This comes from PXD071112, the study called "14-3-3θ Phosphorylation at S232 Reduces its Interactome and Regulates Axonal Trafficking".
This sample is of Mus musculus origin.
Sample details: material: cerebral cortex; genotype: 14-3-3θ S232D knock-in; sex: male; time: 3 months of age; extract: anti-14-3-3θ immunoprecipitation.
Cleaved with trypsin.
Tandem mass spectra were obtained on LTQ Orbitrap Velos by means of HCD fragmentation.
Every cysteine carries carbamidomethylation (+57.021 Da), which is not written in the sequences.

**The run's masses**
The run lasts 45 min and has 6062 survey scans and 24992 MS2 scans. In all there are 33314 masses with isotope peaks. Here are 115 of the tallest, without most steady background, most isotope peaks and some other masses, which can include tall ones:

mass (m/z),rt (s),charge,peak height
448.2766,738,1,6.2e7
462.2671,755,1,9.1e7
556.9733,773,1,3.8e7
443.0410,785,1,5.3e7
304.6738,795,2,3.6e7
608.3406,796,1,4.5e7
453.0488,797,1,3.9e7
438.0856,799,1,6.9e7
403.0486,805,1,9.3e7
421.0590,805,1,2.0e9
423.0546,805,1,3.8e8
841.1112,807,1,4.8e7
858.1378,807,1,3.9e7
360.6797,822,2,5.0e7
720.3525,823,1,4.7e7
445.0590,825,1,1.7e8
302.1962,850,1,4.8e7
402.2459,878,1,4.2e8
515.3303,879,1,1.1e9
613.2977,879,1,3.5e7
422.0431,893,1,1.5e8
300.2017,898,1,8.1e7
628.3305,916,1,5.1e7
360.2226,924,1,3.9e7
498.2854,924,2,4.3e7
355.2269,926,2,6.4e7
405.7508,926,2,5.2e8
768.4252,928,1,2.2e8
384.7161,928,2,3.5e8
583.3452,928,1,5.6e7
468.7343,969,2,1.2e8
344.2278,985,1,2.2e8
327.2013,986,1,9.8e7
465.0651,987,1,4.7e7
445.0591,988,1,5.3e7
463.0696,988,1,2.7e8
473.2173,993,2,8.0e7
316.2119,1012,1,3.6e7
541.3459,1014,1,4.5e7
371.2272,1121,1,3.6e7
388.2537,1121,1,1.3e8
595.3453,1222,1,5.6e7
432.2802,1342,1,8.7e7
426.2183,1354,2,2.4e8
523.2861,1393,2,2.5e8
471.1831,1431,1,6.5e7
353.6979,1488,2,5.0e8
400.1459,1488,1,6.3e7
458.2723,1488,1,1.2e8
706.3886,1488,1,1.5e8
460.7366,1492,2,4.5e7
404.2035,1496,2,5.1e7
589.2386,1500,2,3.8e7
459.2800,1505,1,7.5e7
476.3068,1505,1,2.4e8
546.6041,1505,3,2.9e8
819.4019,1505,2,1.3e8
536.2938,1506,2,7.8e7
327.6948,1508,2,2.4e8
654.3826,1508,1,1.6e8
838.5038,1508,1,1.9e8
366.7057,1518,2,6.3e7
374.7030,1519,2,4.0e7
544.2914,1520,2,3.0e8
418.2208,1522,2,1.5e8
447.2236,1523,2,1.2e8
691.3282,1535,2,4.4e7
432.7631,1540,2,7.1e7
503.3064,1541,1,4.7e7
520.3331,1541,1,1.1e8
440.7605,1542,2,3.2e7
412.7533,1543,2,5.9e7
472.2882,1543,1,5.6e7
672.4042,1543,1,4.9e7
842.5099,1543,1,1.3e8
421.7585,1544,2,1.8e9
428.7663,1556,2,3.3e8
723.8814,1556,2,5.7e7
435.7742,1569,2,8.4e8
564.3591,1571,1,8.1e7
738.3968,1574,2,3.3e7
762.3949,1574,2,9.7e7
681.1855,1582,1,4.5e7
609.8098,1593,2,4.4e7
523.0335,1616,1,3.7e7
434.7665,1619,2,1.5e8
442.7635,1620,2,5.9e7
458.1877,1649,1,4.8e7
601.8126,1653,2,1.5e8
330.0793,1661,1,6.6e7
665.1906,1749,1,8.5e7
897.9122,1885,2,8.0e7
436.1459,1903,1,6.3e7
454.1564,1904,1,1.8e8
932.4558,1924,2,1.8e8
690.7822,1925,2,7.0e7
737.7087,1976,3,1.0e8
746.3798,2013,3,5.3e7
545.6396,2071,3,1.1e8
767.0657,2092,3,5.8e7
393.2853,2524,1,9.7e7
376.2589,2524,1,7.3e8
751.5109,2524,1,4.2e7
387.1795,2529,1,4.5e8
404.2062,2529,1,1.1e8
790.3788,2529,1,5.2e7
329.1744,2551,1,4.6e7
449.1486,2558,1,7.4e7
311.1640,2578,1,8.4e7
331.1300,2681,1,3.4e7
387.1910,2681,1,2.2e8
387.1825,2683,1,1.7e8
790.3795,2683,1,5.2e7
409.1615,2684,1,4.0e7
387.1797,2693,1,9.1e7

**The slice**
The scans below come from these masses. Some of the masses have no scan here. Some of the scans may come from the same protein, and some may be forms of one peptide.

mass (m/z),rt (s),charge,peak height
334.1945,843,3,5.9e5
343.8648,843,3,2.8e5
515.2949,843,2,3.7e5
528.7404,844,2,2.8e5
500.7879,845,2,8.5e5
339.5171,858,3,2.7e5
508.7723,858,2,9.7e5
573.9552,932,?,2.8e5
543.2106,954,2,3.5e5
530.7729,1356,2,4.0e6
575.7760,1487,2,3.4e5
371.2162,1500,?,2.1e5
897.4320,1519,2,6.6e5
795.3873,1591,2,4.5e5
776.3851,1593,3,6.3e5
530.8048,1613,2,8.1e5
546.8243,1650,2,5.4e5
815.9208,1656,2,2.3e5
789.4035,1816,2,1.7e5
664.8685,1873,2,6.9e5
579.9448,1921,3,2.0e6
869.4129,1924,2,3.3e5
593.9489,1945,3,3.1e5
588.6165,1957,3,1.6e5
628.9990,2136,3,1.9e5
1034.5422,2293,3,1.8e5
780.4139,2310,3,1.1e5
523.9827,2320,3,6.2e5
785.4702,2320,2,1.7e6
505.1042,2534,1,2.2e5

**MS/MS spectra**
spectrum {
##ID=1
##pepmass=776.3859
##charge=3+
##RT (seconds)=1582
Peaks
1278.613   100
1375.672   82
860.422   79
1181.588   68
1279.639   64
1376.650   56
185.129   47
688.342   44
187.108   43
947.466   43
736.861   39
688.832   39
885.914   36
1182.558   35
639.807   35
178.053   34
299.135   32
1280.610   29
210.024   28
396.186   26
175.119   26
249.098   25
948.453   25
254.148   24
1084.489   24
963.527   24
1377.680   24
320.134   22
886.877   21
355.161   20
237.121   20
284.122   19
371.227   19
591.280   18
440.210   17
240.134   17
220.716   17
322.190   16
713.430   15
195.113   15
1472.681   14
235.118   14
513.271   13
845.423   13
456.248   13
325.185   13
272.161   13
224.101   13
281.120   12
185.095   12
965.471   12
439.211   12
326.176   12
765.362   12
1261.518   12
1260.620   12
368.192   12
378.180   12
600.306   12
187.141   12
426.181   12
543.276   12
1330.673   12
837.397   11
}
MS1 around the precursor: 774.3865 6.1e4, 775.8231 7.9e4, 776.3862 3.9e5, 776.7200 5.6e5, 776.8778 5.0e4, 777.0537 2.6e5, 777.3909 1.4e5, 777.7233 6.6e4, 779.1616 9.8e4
Best candidate: LADVSAPSGGPPPPHSPYSGPPSR, very high
Matched peaks:
y1: 175.119
b2: 185.129
VS internal: 187.108
PP internal: 195.113
PH internal: 235.118
a3: 272.161
PSGG internal: 299.135
PSGGP internal: 396.186
y4: 456.248
y5: 513.271
y11²⁺: 591.280
y6: 600.306
y12²⁺: 639.807
y13²⁺: 688.342
y14²⁺: 736.861
y15²⁺: 765.362
y17²⁺: 837.397
y8: 860.422
y18²⁺: 885.914
y9: 947.466
y10: 1084.489
y11: 1181.588
y12-H2O: 1260.620
y12: 1278.613
y13: 1375.672

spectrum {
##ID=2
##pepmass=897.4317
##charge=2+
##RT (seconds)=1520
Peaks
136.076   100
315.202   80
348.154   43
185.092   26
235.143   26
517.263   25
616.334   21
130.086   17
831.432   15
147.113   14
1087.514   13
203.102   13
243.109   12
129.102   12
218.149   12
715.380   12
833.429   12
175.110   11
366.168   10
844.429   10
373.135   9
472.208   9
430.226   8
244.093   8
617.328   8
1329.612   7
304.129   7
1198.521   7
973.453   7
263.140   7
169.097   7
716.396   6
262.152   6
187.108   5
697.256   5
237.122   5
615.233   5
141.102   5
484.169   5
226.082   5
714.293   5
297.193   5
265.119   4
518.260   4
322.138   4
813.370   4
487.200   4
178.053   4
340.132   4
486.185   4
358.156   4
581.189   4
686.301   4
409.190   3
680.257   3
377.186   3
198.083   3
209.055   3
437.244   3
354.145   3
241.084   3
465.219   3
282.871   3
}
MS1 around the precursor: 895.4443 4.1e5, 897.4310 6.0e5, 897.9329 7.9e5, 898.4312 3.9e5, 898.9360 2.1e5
Best candidate: TTYVNQNEEVVSDPAK, very high
Matched peaks:
y1-H2O: 129.102
y1-NH3: 130.086
Imm-Y: 136.076
PA-CO internal: 141.102
y1: 147.113
PA internal: 169.097
a2: 175.110
b2-H2O: 185.092
VS internal: 187.108
b2: 203.102
y2: 218.149
NE-H2O internal: 226.082
YV-CO internal: 235.143
TY-CO internal: 237.122
NQ internal: 243.109
NE internal: 244.093
YV internal: 263.140
TY internal: 265.119
y3-H2O: 297.193
y3: 315.202
b3-H2O: 348.154
b3: 366.168
NEE internal: 373.135
y4: 430.226
y5: 517.263
y6: 616.334
y8: 844.429
y10: 1087.514
y12: 1329.612

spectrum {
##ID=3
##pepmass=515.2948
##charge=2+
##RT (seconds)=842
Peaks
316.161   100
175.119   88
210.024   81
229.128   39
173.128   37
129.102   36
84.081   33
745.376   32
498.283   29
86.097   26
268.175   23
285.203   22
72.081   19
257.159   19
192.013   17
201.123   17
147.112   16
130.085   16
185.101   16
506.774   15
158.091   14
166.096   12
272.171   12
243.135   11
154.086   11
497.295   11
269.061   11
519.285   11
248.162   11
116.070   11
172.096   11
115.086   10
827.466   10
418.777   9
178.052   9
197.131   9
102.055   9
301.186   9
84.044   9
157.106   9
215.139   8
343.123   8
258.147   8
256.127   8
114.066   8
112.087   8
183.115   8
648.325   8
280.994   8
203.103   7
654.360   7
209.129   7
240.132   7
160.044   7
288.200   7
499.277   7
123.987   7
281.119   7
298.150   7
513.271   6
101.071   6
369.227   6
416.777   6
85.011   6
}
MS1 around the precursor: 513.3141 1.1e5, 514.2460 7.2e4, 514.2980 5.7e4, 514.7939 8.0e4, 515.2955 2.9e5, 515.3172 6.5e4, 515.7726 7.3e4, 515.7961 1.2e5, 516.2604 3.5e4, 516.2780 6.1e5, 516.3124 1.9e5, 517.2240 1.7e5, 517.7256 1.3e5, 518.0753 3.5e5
Best candidate: KRPESGSIR, very high
Matched peaks:
Imm-E-H2O: 84.044
Imm-K-NH3: 84.081
Imm-L/I: 86.097
Imm-E: 102.055
Imm-R-NH3: 112.087
y1-H2O: 157.106
y1-NH3: 158.091
y1: 175.119
b2-NH3: 268.175
b2: 285.203
y2: 288.200
prec-NH3²⁺: 506.774
y5: 519.285
y6: 648.325
y7: 745.376

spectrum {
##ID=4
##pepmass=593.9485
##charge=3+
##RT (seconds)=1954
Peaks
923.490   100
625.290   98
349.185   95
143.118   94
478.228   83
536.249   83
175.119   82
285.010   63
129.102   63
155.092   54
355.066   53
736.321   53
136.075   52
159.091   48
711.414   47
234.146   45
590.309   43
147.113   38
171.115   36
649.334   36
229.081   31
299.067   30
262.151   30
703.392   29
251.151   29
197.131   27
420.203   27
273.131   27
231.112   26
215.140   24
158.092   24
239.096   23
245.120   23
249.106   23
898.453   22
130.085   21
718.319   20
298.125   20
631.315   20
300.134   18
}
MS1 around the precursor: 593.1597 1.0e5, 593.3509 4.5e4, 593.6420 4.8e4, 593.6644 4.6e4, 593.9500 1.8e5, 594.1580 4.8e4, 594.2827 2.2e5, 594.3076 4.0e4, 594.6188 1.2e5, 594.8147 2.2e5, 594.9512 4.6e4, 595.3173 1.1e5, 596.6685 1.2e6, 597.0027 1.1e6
Best candidate: [+42.0106]-ADAVHLFSGSQFESSR, high
Matched peaks:
y1-NH3: 158.092
y1: 175.119
b2: 229.081
y2: 262.151
y3: 349.185
y4: 478.228
b5: 536.249
y5: 625.290
b6-H2O: 631.315
b6: 649.334
y6-NH3: 736.321

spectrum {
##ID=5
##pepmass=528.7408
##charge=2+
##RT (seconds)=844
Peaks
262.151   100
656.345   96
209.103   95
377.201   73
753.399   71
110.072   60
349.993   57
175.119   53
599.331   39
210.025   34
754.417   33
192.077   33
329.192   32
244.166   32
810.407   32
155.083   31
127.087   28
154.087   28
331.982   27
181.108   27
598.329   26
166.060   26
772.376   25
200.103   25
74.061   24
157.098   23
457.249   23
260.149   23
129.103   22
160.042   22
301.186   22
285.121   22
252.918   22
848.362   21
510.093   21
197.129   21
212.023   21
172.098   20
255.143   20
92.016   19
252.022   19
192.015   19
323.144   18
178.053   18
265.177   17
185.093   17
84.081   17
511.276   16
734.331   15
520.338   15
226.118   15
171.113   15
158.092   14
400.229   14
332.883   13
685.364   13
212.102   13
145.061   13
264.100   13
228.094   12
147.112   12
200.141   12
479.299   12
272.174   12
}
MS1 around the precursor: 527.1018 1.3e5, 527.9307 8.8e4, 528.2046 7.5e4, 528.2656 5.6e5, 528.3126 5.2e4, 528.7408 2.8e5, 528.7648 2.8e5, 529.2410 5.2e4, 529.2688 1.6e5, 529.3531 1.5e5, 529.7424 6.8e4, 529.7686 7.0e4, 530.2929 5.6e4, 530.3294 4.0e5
Best candidate: AHNIEDDSR, high
Matched peaks:
Imm-H: 110.072
y1-NH3: 158.092
y1: 175.119
a2: 181.108
b2: 209.103
y2: 262.151
b3: 323.144
y6: 734.331

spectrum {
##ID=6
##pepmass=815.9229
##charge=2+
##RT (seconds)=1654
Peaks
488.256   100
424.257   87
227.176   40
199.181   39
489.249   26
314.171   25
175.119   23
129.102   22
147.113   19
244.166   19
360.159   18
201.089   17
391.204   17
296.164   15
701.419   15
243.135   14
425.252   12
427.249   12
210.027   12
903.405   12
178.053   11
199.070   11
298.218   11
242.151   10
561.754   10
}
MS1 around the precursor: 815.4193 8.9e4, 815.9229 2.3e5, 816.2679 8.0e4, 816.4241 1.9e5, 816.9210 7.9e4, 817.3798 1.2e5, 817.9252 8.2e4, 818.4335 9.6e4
Best candidate: IIAELESGGSSVPPM[+15.9949]K, moderate; alternatively IIAELESGGSSVPP[+15.9949]MK, very low
The peaks do not settle the modification site.
Matched peaks (best match):
y1-H2O: 129.102
y1: 147.113
a2: 199.181
b2: 227.176
IAE-H2O internal: 296.164
b3: 298.218
IAE internal: 314.171
y3: 391.204
y4-CH4SO: 424.257
y4: 488.256

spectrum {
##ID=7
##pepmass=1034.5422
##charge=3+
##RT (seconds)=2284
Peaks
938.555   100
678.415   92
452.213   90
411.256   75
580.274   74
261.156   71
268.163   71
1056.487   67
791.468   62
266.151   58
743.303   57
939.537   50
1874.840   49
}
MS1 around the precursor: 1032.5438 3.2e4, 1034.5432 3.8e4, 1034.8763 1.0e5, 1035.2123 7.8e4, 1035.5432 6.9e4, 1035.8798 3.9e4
Best candidate: SIPLEGLVQSELM[+15.9949]HLPSGKVGFSKAMSNK at M+1, very low; alternatively SIPLEGLVQSELMHLPSGKVGFSKAM[+15.9949]SNK at M+1, very low; alternatively SIPLEGLVQSELM[+15.9949]HLPSGKVGFSKAMSN[+0.9840]K, very low
Matched peaks (best match):
y2: 261.156
b4: 411.256
b8-H2O: 791.468

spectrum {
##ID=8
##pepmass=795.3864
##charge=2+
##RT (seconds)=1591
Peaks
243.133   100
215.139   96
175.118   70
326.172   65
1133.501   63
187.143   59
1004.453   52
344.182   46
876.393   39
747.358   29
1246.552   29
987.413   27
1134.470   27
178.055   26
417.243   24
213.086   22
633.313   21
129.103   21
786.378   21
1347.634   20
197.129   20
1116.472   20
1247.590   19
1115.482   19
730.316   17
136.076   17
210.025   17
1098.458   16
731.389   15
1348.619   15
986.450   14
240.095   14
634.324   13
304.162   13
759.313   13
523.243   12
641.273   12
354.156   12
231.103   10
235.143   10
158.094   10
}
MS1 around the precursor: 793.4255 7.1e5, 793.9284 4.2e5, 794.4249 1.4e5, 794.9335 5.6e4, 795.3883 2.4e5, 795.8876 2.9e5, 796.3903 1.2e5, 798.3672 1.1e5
Best candidate: LETLEQENSELER, very high
Matched peaks:
y1-NH3: 158.094
y1: 175.118
a2: 215.139
b2: 243.133
y2: 304.162
b3-H2O: 326.172
b3: 344.182
y3: 417.243
y5: 633.313
y12-NH3²⁺: 730.316
y6: 747.358
prec-H2O²⁺: 786.378
y7: 876.393
y8-H2O: 986.450
y8: 1004.453
y9-H2O: 1115.482
y9-NH3: 1116.472
y9: 1133.501
y11: 1347.634

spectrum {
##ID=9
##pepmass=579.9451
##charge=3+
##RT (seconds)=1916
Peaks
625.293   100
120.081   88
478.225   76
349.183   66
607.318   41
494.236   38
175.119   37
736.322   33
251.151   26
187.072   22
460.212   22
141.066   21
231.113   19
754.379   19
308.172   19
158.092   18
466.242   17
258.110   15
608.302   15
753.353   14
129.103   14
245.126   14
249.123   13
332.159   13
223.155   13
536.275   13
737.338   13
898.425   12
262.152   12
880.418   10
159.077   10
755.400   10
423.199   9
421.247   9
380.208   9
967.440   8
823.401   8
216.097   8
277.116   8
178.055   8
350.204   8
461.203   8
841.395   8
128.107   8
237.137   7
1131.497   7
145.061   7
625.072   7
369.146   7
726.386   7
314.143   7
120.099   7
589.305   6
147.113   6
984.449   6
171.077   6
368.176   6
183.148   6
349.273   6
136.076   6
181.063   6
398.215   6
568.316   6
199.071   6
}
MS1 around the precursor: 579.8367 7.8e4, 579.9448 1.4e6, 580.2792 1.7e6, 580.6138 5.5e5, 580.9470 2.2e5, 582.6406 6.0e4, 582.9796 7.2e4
Compared with scan 4, this peptide measures about 42.01 Da lighter. Shared peaks include scan 4's y1, y2, y3, y4 and y5. Moved by the same mass: scan 4's b2 to 187.072, b5 to 494.236, b6 to 607.318.
Best candidate: ADAVHLFSGSQFESSR, very high
Matched peaks:
Imm-F: 120.081
SG internal: 145.061
y1-NH3: 158.092
a2: 159.077
y1: 175.119
b2: 187.072
SQ internal: 216.097
HL-CO internal: 223.155
VH internal: 237.137
y2-NH3: 245.126
FE-CO internal: 249.123
HL internal: 251.151
b3: 258.110
y2: 262.152
FE internal: 277.116
AVH internal: 308.172
y3-NH3: 332.159
y3: 349.183
y6-H2O²⁺: 368.176
DAVH internal: 423.199
y4-H2O: 460.212
y4-NH3: 461.203
a5: 466.242
y4: 478.225
b5: 494.236
b6-H2O: 589.305
b6: 607.318
y5: 625.293
y6-NH3: 736.322
y6: 753.353
b7: 754.379
b8-H2O: 823.401
b9-H2O: 880.418
y9: 984.449
y10: 1131.497

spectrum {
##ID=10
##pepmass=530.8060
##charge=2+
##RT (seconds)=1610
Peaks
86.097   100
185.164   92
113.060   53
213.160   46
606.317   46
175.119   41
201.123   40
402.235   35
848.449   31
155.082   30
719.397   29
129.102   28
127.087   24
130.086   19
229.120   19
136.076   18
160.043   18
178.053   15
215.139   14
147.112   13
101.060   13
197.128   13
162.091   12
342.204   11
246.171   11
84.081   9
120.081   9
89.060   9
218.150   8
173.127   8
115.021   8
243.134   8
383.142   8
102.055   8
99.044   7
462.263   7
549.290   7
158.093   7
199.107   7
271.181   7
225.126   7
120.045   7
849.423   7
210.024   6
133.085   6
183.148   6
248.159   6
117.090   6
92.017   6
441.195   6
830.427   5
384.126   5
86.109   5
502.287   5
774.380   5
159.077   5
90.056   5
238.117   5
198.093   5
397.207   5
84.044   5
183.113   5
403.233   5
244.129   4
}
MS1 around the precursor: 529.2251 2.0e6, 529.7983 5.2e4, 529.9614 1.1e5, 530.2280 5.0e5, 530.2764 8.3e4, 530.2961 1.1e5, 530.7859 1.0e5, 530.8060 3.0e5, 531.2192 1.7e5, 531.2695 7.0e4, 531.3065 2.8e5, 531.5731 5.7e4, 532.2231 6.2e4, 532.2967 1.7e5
Best candidate: LVELGSSSLR, very high
Matched peaks:
Imm-E-H2O: 84.044
Imm-L/I: 86.097
Imm-E: 102.055
y1-NH3: 158.093
SL-CO internal: 173.127
y1: 175.119
SL-H2O internal: 183.113
a2: 185.164
SL internal: 201.123
b2: 213.160
EL-CO internal: 215.139
VE internal: 229.120
EL internal: 243.134
y2-NH3: 271.181
b3: 342.204
y4: 462.263
y5: 549.290
y6: 606.317
y7: 719.397
y8-H2O: 830.427
y8: 848.449

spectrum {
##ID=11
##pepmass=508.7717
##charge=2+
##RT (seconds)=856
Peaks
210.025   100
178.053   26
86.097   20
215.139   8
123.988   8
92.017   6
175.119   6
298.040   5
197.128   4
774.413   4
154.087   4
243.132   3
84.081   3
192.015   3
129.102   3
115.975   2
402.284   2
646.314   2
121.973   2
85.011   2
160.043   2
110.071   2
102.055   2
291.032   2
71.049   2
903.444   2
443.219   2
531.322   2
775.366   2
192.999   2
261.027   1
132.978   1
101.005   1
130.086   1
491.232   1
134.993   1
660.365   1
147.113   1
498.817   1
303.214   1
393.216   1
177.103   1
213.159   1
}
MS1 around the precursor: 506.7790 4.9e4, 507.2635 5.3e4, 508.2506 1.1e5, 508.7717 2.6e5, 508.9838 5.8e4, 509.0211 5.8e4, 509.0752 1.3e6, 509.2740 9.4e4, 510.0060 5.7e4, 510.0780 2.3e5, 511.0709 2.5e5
Best candidate: IENEEVRK, very high
Matched peaks:
Imm-K-NH3: 84.081
Imm-L/I: 86.097
Imm-E: 102.055
y1-H2O: 129.102
y1-NH3: 130.086
y1: 147.113
a2: 215.139
b2: 243.132
y2: 303.214
y3: 402.284
y7-H2O²⁺: 443.219
y4: 531.322
y5: 660.365
y6: 774.413
y7: 903.444

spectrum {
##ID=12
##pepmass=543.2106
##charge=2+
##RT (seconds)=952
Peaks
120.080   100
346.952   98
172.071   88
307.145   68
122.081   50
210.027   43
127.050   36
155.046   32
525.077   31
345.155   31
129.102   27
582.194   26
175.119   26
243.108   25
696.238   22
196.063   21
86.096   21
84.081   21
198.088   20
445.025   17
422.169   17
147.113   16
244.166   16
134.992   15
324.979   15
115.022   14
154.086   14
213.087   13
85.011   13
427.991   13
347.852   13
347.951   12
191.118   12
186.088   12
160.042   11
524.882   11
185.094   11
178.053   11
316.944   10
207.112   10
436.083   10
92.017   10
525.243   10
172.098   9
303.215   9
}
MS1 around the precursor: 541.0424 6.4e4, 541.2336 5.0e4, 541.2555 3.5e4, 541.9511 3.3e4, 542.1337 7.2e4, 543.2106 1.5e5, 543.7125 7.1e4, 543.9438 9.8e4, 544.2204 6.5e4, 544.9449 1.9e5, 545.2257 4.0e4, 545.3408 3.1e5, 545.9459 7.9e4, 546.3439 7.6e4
Best candidate: GNAFNCDCK, very high
Matched peaks:
Imm-K-NH3: 84.081
Imm-F: 120.080
y1-H2O: 129.102
y1: 147.113
b2-NH3: 155.046
b2: 172.071
b3: 243.108
y2: 307.145
y3: 422.169
y4: 582.194
y5: 696.238

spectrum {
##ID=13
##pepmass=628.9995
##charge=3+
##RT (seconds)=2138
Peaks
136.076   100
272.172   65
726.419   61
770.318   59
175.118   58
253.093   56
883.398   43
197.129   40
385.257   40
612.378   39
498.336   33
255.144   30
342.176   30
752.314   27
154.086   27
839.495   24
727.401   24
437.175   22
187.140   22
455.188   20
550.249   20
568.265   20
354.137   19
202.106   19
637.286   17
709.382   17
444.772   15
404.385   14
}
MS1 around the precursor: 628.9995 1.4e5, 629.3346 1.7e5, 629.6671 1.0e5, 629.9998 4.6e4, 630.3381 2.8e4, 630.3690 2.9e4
Best candidate: DHTTLSDIYLNNIIPR, very high
Matched peaks:
Imm-Y: 136.076
y1: 175.118
b2: 253.093
y2-NH3: 255.144
y2: 272.172
LNN internal: 342.176
b3: 354.137
y3: 385.257
b4-H2O: 437.175
b4: 455.188
y4: 498.336
b5-H2O: 550.249
b5: 568.265
y5: 612.378
b6-H2O: 637.286
y6-NH3: 709.382
y6: 726.419
b7-H2O: 752.314
b7: 770.318
y7: 839.495
b8: 883.398

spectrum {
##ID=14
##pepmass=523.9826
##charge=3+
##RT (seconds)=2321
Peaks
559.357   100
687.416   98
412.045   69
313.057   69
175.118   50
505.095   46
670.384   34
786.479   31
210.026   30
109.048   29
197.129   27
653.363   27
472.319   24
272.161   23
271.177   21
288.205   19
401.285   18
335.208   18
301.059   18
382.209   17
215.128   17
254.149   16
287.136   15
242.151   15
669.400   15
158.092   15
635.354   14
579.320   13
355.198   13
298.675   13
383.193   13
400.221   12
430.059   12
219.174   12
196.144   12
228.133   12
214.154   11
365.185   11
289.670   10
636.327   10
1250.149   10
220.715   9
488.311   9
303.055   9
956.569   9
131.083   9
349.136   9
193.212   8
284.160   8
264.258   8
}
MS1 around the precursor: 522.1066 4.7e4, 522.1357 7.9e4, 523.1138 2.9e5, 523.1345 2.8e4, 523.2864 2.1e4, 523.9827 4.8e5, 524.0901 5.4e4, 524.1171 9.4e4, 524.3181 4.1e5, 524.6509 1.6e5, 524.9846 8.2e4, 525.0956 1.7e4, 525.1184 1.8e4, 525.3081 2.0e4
Best candidate: QIASLTGLVQSALLR, very high
Matched peaks:
y1-NH3: 158.092
y1: 175.118
a2: 214.154
VQ internal: 228.133
b2: 242.151
IAS-H2O internal: 254.149
y2-NH3: 271.177
IAS internal: 272.161
QSA internal: 287.136
y2: 288.205
y6-H2O²⁺: 335.208
b4-H2O: 382.209
b4-NH3: 383.193
b4: 400.221
y3: 401.285
y4: 472.319
y5: 559.357
b7-H2O: 653.363
y6-H2O: 669.400
y6-NH3: 670.384
y6: 687.416
y7: 786.479

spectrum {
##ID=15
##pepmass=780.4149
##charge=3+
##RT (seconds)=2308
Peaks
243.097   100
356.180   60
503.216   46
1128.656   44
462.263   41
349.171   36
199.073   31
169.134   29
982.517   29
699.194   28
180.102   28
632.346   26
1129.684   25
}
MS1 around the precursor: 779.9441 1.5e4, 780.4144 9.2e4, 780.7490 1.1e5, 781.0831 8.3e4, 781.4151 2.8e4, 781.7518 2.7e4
Best candidate: [+26.0157]-TDLM[+15.9949]AVTLAQSLAHNVGIISDK, low
Matched peaks:
b2: 243.097
y3: 349.171
b3: 356.180
b4: 503.216
y9: 982.517

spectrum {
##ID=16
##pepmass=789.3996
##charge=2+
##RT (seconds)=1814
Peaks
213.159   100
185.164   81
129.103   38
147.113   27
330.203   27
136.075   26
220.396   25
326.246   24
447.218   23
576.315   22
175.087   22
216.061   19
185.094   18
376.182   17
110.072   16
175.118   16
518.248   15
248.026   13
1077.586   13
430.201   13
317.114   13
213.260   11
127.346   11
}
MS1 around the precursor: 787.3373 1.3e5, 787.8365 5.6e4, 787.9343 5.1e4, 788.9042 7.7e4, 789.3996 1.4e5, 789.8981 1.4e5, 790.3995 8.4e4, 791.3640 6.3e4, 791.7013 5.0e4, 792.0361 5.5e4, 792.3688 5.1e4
Best candidate: IVLVAM[+15.9949]ETWAADNK at M+1, low; alternatively IVLVAM[+15.9949]ETWAADN[+0.9840]K, very low; alternatively IVLVAMETW[+15.9949]AADNK at M+1, very low
Matched peaks (best match):
y1-H2O: 129.103
y1: 147.113
a2: 185.164
b2: 213.159
b3: 326.246
y3: 376.182
y4-NH3: 430.201
y4: 447.218
y5: 518.248

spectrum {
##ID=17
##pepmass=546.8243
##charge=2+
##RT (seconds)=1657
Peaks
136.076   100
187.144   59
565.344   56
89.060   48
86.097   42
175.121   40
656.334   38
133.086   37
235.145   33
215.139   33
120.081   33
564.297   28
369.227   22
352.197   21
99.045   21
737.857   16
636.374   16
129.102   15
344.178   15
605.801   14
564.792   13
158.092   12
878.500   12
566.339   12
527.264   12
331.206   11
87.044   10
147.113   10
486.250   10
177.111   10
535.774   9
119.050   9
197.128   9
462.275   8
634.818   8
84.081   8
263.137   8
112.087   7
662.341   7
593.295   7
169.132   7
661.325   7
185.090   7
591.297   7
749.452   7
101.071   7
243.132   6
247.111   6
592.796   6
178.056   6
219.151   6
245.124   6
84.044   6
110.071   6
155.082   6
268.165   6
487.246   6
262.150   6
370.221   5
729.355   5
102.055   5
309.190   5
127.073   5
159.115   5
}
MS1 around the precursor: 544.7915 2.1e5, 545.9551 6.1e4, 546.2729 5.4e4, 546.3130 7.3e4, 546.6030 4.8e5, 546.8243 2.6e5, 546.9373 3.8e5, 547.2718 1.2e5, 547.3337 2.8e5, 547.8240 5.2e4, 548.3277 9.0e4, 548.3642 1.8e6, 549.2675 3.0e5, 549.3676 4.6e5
Best candidate: TLELAPVPPR, very high
Matched peaks:
Imm-E-H2O: 84.044
Imm-L/I: 86.097
Imm-E: 102.055
Imm-R-NH3: 112.087
y1-NH3: 158.092
y1: 175.121
a2: 187.144
b2-H2O: 197.128
b2: 215.139
APV internal: 268.165
b3: 344.178
y3-NH3: 352.197
y3: 369.227
y5: 565.344
y6: 636.374
y8: 878.500

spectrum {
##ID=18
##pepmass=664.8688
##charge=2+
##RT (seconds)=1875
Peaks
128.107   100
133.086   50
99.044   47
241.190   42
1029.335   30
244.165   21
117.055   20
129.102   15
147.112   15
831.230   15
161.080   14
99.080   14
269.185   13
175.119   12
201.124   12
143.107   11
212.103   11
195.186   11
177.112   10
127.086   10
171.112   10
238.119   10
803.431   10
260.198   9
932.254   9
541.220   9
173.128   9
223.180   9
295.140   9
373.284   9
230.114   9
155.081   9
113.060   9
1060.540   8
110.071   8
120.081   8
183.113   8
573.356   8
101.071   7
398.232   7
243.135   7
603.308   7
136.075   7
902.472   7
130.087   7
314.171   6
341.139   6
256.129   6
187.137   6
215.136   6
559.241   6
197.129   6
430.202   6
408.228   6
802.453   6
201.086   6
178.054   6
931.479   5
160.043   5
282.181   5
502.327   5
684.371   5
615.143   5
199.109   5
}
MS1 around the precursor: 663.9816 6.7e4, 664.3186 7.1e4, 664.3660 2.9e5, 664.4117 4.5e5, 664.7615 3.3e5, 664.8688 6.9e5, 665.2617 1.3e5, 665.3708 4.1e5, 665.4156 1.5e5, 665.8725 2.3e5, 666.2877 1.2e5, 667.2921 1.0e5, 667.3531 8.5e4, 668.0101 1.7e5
Best candidate: [+42.0106]-LLEETQAELLK, moderate
Matched peaks:
Imm-Q: 101.071
a1: 128.107
y1-H2O: 129.102
y1-NH3: 130.087
y1: 147.112
a2: 241.190
y2: 260.198
b2: 269.185
AEL internal: 314.171
y3: 373.284
b3: 398.232
y4: 502.327
y5: 573.356
y7: 802.453
y9: 1060.540

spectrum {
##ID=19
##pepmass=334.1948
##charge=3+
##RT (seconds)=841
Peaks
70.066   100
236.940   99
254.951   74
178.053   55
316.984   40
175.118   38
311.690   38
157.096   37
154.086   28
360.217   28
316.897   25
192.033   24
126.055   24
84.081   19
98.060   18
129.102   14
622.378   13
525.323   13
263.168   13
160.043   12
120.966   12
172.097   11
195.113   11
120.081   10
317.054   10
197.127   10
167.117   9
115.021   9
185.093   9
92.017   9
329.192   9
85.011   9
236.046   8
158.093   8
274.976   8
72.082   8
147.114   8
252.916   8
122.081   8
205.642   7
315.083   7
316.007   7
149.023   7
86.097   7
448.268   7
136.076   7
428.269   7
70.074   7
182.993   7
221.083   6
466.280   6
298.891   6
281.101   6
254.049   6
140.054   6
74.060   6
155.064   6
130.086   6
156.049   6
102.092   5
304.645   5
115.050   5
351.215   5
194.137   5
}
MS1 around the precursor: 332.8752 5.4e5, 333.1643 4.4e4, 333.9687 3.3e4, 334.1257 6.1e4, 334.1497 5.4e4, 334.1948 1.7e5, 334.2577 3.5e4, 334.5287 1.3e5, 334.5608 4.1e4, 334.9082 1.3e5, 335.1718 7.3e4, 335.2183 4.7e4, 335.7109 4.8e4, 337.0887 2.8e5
Best candidate: SPPPPPPRR, very high
Matched peaks:
Imm-P: 70.066
a2: 157.096
y1-NH3: 158.093
y1: 175.118
b2: 185.093
y4²⁺: 263.168
y5²⁺: 311.690
PPR internal: 351.215
y6²⁺: 360.217
y3: 428.269
PPPR internal: 448.268
y4: 525.323
y5: 622.378

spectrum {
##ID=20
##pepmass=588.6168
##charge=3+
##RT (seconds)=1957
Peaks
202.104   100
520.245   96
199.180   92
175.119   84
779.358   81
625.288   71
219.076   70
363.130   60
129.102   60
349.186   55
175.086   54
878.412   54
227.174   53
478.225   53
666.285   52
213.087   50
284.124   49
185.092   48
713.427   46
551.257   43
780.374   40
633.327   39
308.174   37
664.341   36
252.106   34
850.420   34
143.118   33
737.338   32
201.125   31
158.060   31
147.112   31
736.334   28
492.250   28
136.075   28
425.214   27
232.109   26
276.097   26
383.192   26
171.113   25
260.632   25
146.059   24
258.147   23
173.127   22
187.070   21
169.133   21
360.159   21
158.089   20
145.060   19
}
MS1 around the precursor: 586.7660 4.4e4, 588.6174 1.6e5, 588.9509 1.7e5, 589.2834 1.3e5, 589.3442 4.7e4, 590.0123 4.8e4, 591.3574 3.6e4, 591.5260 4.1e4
Relative to scan 9, the neutral mass is about 26.02 Da heavier. Shared peaks include scan 9's y1, y3, y4 and y5. Shifted by that mass: that scan's b2 to 213.087, b3 to 284.124, b5 to 520.245, b6 to 633.327.
Best candidate: [+26.0157]-ADAVHLFSGSQFESSR, high
Matched peaks:
y1-NH3: 158.089
y1: 175.119
a2: 185.092
b2: 213.087
b5²⁺: 260.632
b3: 284.124
AVH internal: 308.174
y3: 349.186
b4: 383.192
b8-H2O²⁺: 425.214
y4: 478.225
b5: 520.245
y5: 625.288
b6: 633.327
y6-NH3: 736.334

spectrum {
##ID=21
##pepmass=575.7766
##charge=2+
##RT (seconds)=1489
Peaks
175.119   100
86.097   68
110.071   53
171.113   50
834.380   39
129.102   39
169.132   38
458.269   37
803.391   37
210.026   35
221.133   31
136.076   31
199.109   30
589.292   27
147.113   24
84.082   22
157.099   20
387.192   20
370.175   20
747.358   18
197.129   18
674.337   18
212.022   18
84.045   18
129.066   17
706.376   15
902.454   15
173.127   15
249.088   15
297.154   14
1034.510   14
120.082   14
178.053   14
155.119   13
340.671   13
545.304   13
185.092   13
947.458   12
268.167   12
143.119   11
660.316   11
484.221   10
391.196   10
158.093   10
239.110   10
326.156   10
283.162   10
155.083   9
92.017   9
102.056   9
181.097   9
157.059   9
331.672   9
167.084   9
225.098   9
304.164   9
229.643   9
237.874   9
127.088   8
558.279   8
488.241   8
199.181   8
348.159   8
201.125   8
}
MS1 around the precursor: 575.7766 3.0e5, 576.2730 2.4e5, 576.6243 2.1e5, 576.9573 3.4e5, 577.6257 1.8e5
Best candidate: M[+15.9949]TVEEQLER, very high
Matched peaks:
Imm-E-H2O: 84.045
Imm-L/I: 86.097
Imm-E: 102.056
y1-NH3: 158.093
y1: 175.119
b2-CH4SO: 185.092
b2: 249.088
y2: 304.164
b3: 348.159
y4: 545.304
y5: 674.337
y6: 803.391
y7: 902.454

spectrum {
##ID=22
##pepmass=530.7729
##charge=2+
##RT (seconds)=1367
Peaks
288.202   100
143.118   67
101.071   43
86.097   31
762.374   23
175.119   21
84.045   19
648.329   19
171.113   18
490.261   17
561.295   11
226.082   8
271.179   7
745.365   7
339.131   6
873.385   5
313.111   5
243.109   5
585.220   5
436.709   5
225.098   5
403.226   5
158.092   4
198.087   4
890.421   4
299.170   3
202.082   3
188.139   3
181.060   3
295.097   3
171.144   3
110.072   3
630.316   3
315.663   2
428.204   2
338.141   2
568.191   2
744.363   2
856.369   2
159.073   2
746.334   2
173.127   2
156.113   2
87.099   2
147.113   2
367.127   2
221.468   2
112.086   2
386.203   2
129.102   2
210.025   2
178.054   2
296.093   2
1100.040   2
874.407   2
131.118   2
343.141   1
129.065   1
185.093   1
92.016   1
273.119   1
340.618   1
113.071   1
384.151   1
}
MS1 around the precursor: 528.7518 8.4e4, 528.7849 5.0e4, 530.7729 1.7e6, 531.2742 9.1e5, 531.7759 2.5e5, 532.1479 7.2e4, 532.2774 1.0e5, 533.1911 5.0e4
Best candidate: GLQNSASDLR, very high
Matched peaks:
Imm-Q-NH3: 84.045
Imm-L/I: 86.097
Imm-L/I iso1: 87.099
Imm-Q: 101.071
Imm-R-NH3: 112.086
a2: 143.118
y1-NH3: 158.092
b2: 171.113
y1: 175.119
NS internal: 202.082
QN internal: 243.109
a3: 271.179
NSA internal: 273.119
y2: 288.202
b3: 299.170
y6-H2O²⁺: 315.663
y3-NH3: 386.203
y3: 403.226
y8-H2O²⁺: 436.709
y4: 490.261
y5: 561.295
y6-H2O: 630.316
y6: 648.329
y7-H2O: 744.363
y7: 762.374
y8: 890.421

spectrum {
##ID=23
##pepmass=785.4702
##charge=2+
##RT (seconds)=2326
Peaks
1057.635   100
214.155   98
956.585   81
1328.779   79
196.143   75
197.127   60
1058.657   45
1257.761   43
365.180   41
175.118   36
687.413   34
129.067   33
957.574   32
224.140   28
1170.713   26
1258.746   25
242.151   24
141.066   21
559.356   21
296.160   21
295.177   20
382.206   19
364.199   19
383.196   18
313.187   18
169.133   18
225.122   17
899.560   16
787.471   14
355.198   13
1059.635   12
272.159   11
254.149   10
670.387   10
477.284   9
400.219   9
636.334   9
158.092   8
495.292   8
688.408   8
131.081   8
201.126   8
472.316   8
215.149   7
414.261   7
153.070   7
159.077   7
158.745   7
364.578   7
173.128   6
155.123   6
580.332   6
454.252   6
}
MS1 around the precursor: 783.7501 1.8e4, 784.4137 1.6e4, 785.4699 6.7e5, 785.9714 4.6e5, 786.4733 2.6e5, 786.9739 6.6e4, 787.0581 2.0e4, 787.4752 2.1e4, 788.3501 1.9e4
The same neutral mass as scan 14, in a different charge state and at about the same time. Shared peaks include scan 14's b2, b4, y1, y4, y5 and y6.
Best candidate: QIASLTGLVQSALLR, very high
Matched peaks:
AS-CO internal: 131.081
AS-H2O internal: 141.066
y1-NH3: 158.092
AS internal: 159.077
y1: 175.118
a2: 214.155
b2-H2O: 224.140
b2-NH3: 225.122
b2: 242.151
IAS-H2O internal: 254.149
IAS internal: 272.159
b3-H2O: 295.177
b3-NH3: 296.160
b3: 313.187
b4-H2O: 382.206
b4-NH3: 383.196
b4: 400.219
y4: 472.316
b5-H2O: 495.292
y5: 559.356
y6-NH3: 670.387
y6: 687.413
y8: 899.560
y9: 956.585
y10: 1057.635
y11: 1170.713
y12: 1257.761
y13: 1328.779

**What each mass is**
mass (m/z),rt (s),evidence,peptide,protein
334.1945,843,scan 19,SPPPPPPRR,Srcin1
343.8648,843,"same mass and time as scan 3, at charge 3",KRPESGSIR,Srgap2
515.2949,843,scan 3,KRPESGSIR,Srgap2
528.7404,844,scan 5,AHNIEDDSR,Erc2
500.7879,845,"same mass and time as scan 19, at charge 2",SPPPPPPRR,Srcin1
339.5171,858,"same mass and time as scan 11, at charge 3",IENEEVRK,Srgap3
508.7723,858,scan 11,IENEEVRK,Srgap3
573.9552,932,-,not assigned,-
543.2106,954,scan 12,GNAFNCDCK,Lgi1
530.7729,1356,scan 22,GLQNSASDLR,Srcin1
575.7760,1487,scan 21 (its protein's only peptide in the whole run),M[+15.9949]TVEEQLER,Plekha5 (rests on one peptide)
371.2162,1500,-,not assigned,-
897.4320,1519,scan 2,TTYVNQNEEVVSDPAK,Kcnh7
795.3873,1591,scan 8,LETLEQENSELER,Ccdc88a
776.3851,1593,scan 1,LADVSAPSGGPPPPHSPYSGPPSR,Srcin1
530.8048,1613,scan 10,LVELGSSSLR,Lrfn4
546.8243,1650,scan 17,TLELAPVPPR,Dlgap3
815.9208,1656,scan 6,IIAELESGGSSVPPM[+15.9949]K (site uncertain),Srcin1
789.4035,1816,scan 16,IVLVAM[+15.9949]ETWAADNK at M+1 (only a guess),"Adam22, if the peptide is right"
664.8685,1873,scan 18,[+42.0106]-LLEETQAELLK (uncertain),"Srcin1, if the peptide is right"
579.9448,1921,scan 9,ADAVHLFSGSQFESSR,Adam22
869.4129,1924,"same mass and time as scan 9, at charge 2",ADAVHLFSGSQFESSR,Adam22
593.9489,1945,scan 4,[+42.0106]-ADAVHLFSGSQFESSR,Adam22
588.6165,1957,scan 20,[+26.0157]-ADAVHLFSGSQFESSR,Adam22
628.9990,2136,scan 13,DHTTLSDIYLNNIIPR,Srgap2
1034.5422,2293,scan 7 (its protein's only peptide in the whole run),SIPLEGLVQSELM[+15.9949]HLPSGKVGFSKAMSNK at M+1 (only a guess),"Farsa, if the peptide is right (rests on one peptide)"
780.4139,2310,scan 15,[+26.0157]-TDLM[+15.9949]AVTLAQSLAHNVGIISDK (only a guess),"Adam22, if the peptide is right"
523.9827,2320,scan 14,QIASLTGLVQSALLR,Srcin1
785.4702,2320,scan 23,QIASLTGLVQSALLR,Srcin1
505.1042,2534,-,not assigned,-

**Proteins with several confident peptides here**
- Scans 1, 6, 14, 19, 22 and 23: 5 peptides of SRC kinase signaling inhibitor 1 (Srcin1, Q9QWI6). These scans cover residues 544-567, 642-656, 723-732, 1070-1078 and 1152-1167 of its 1250 residues. Scan 18 may belong here too.
- Scans 3 and 13: 2 peptides of SLIT-ROBO Rho GTPase-activating protein 2 (Srgap2, Q91Z67). These scans cover residues 112-127 and 839-847 of its 1071 residues.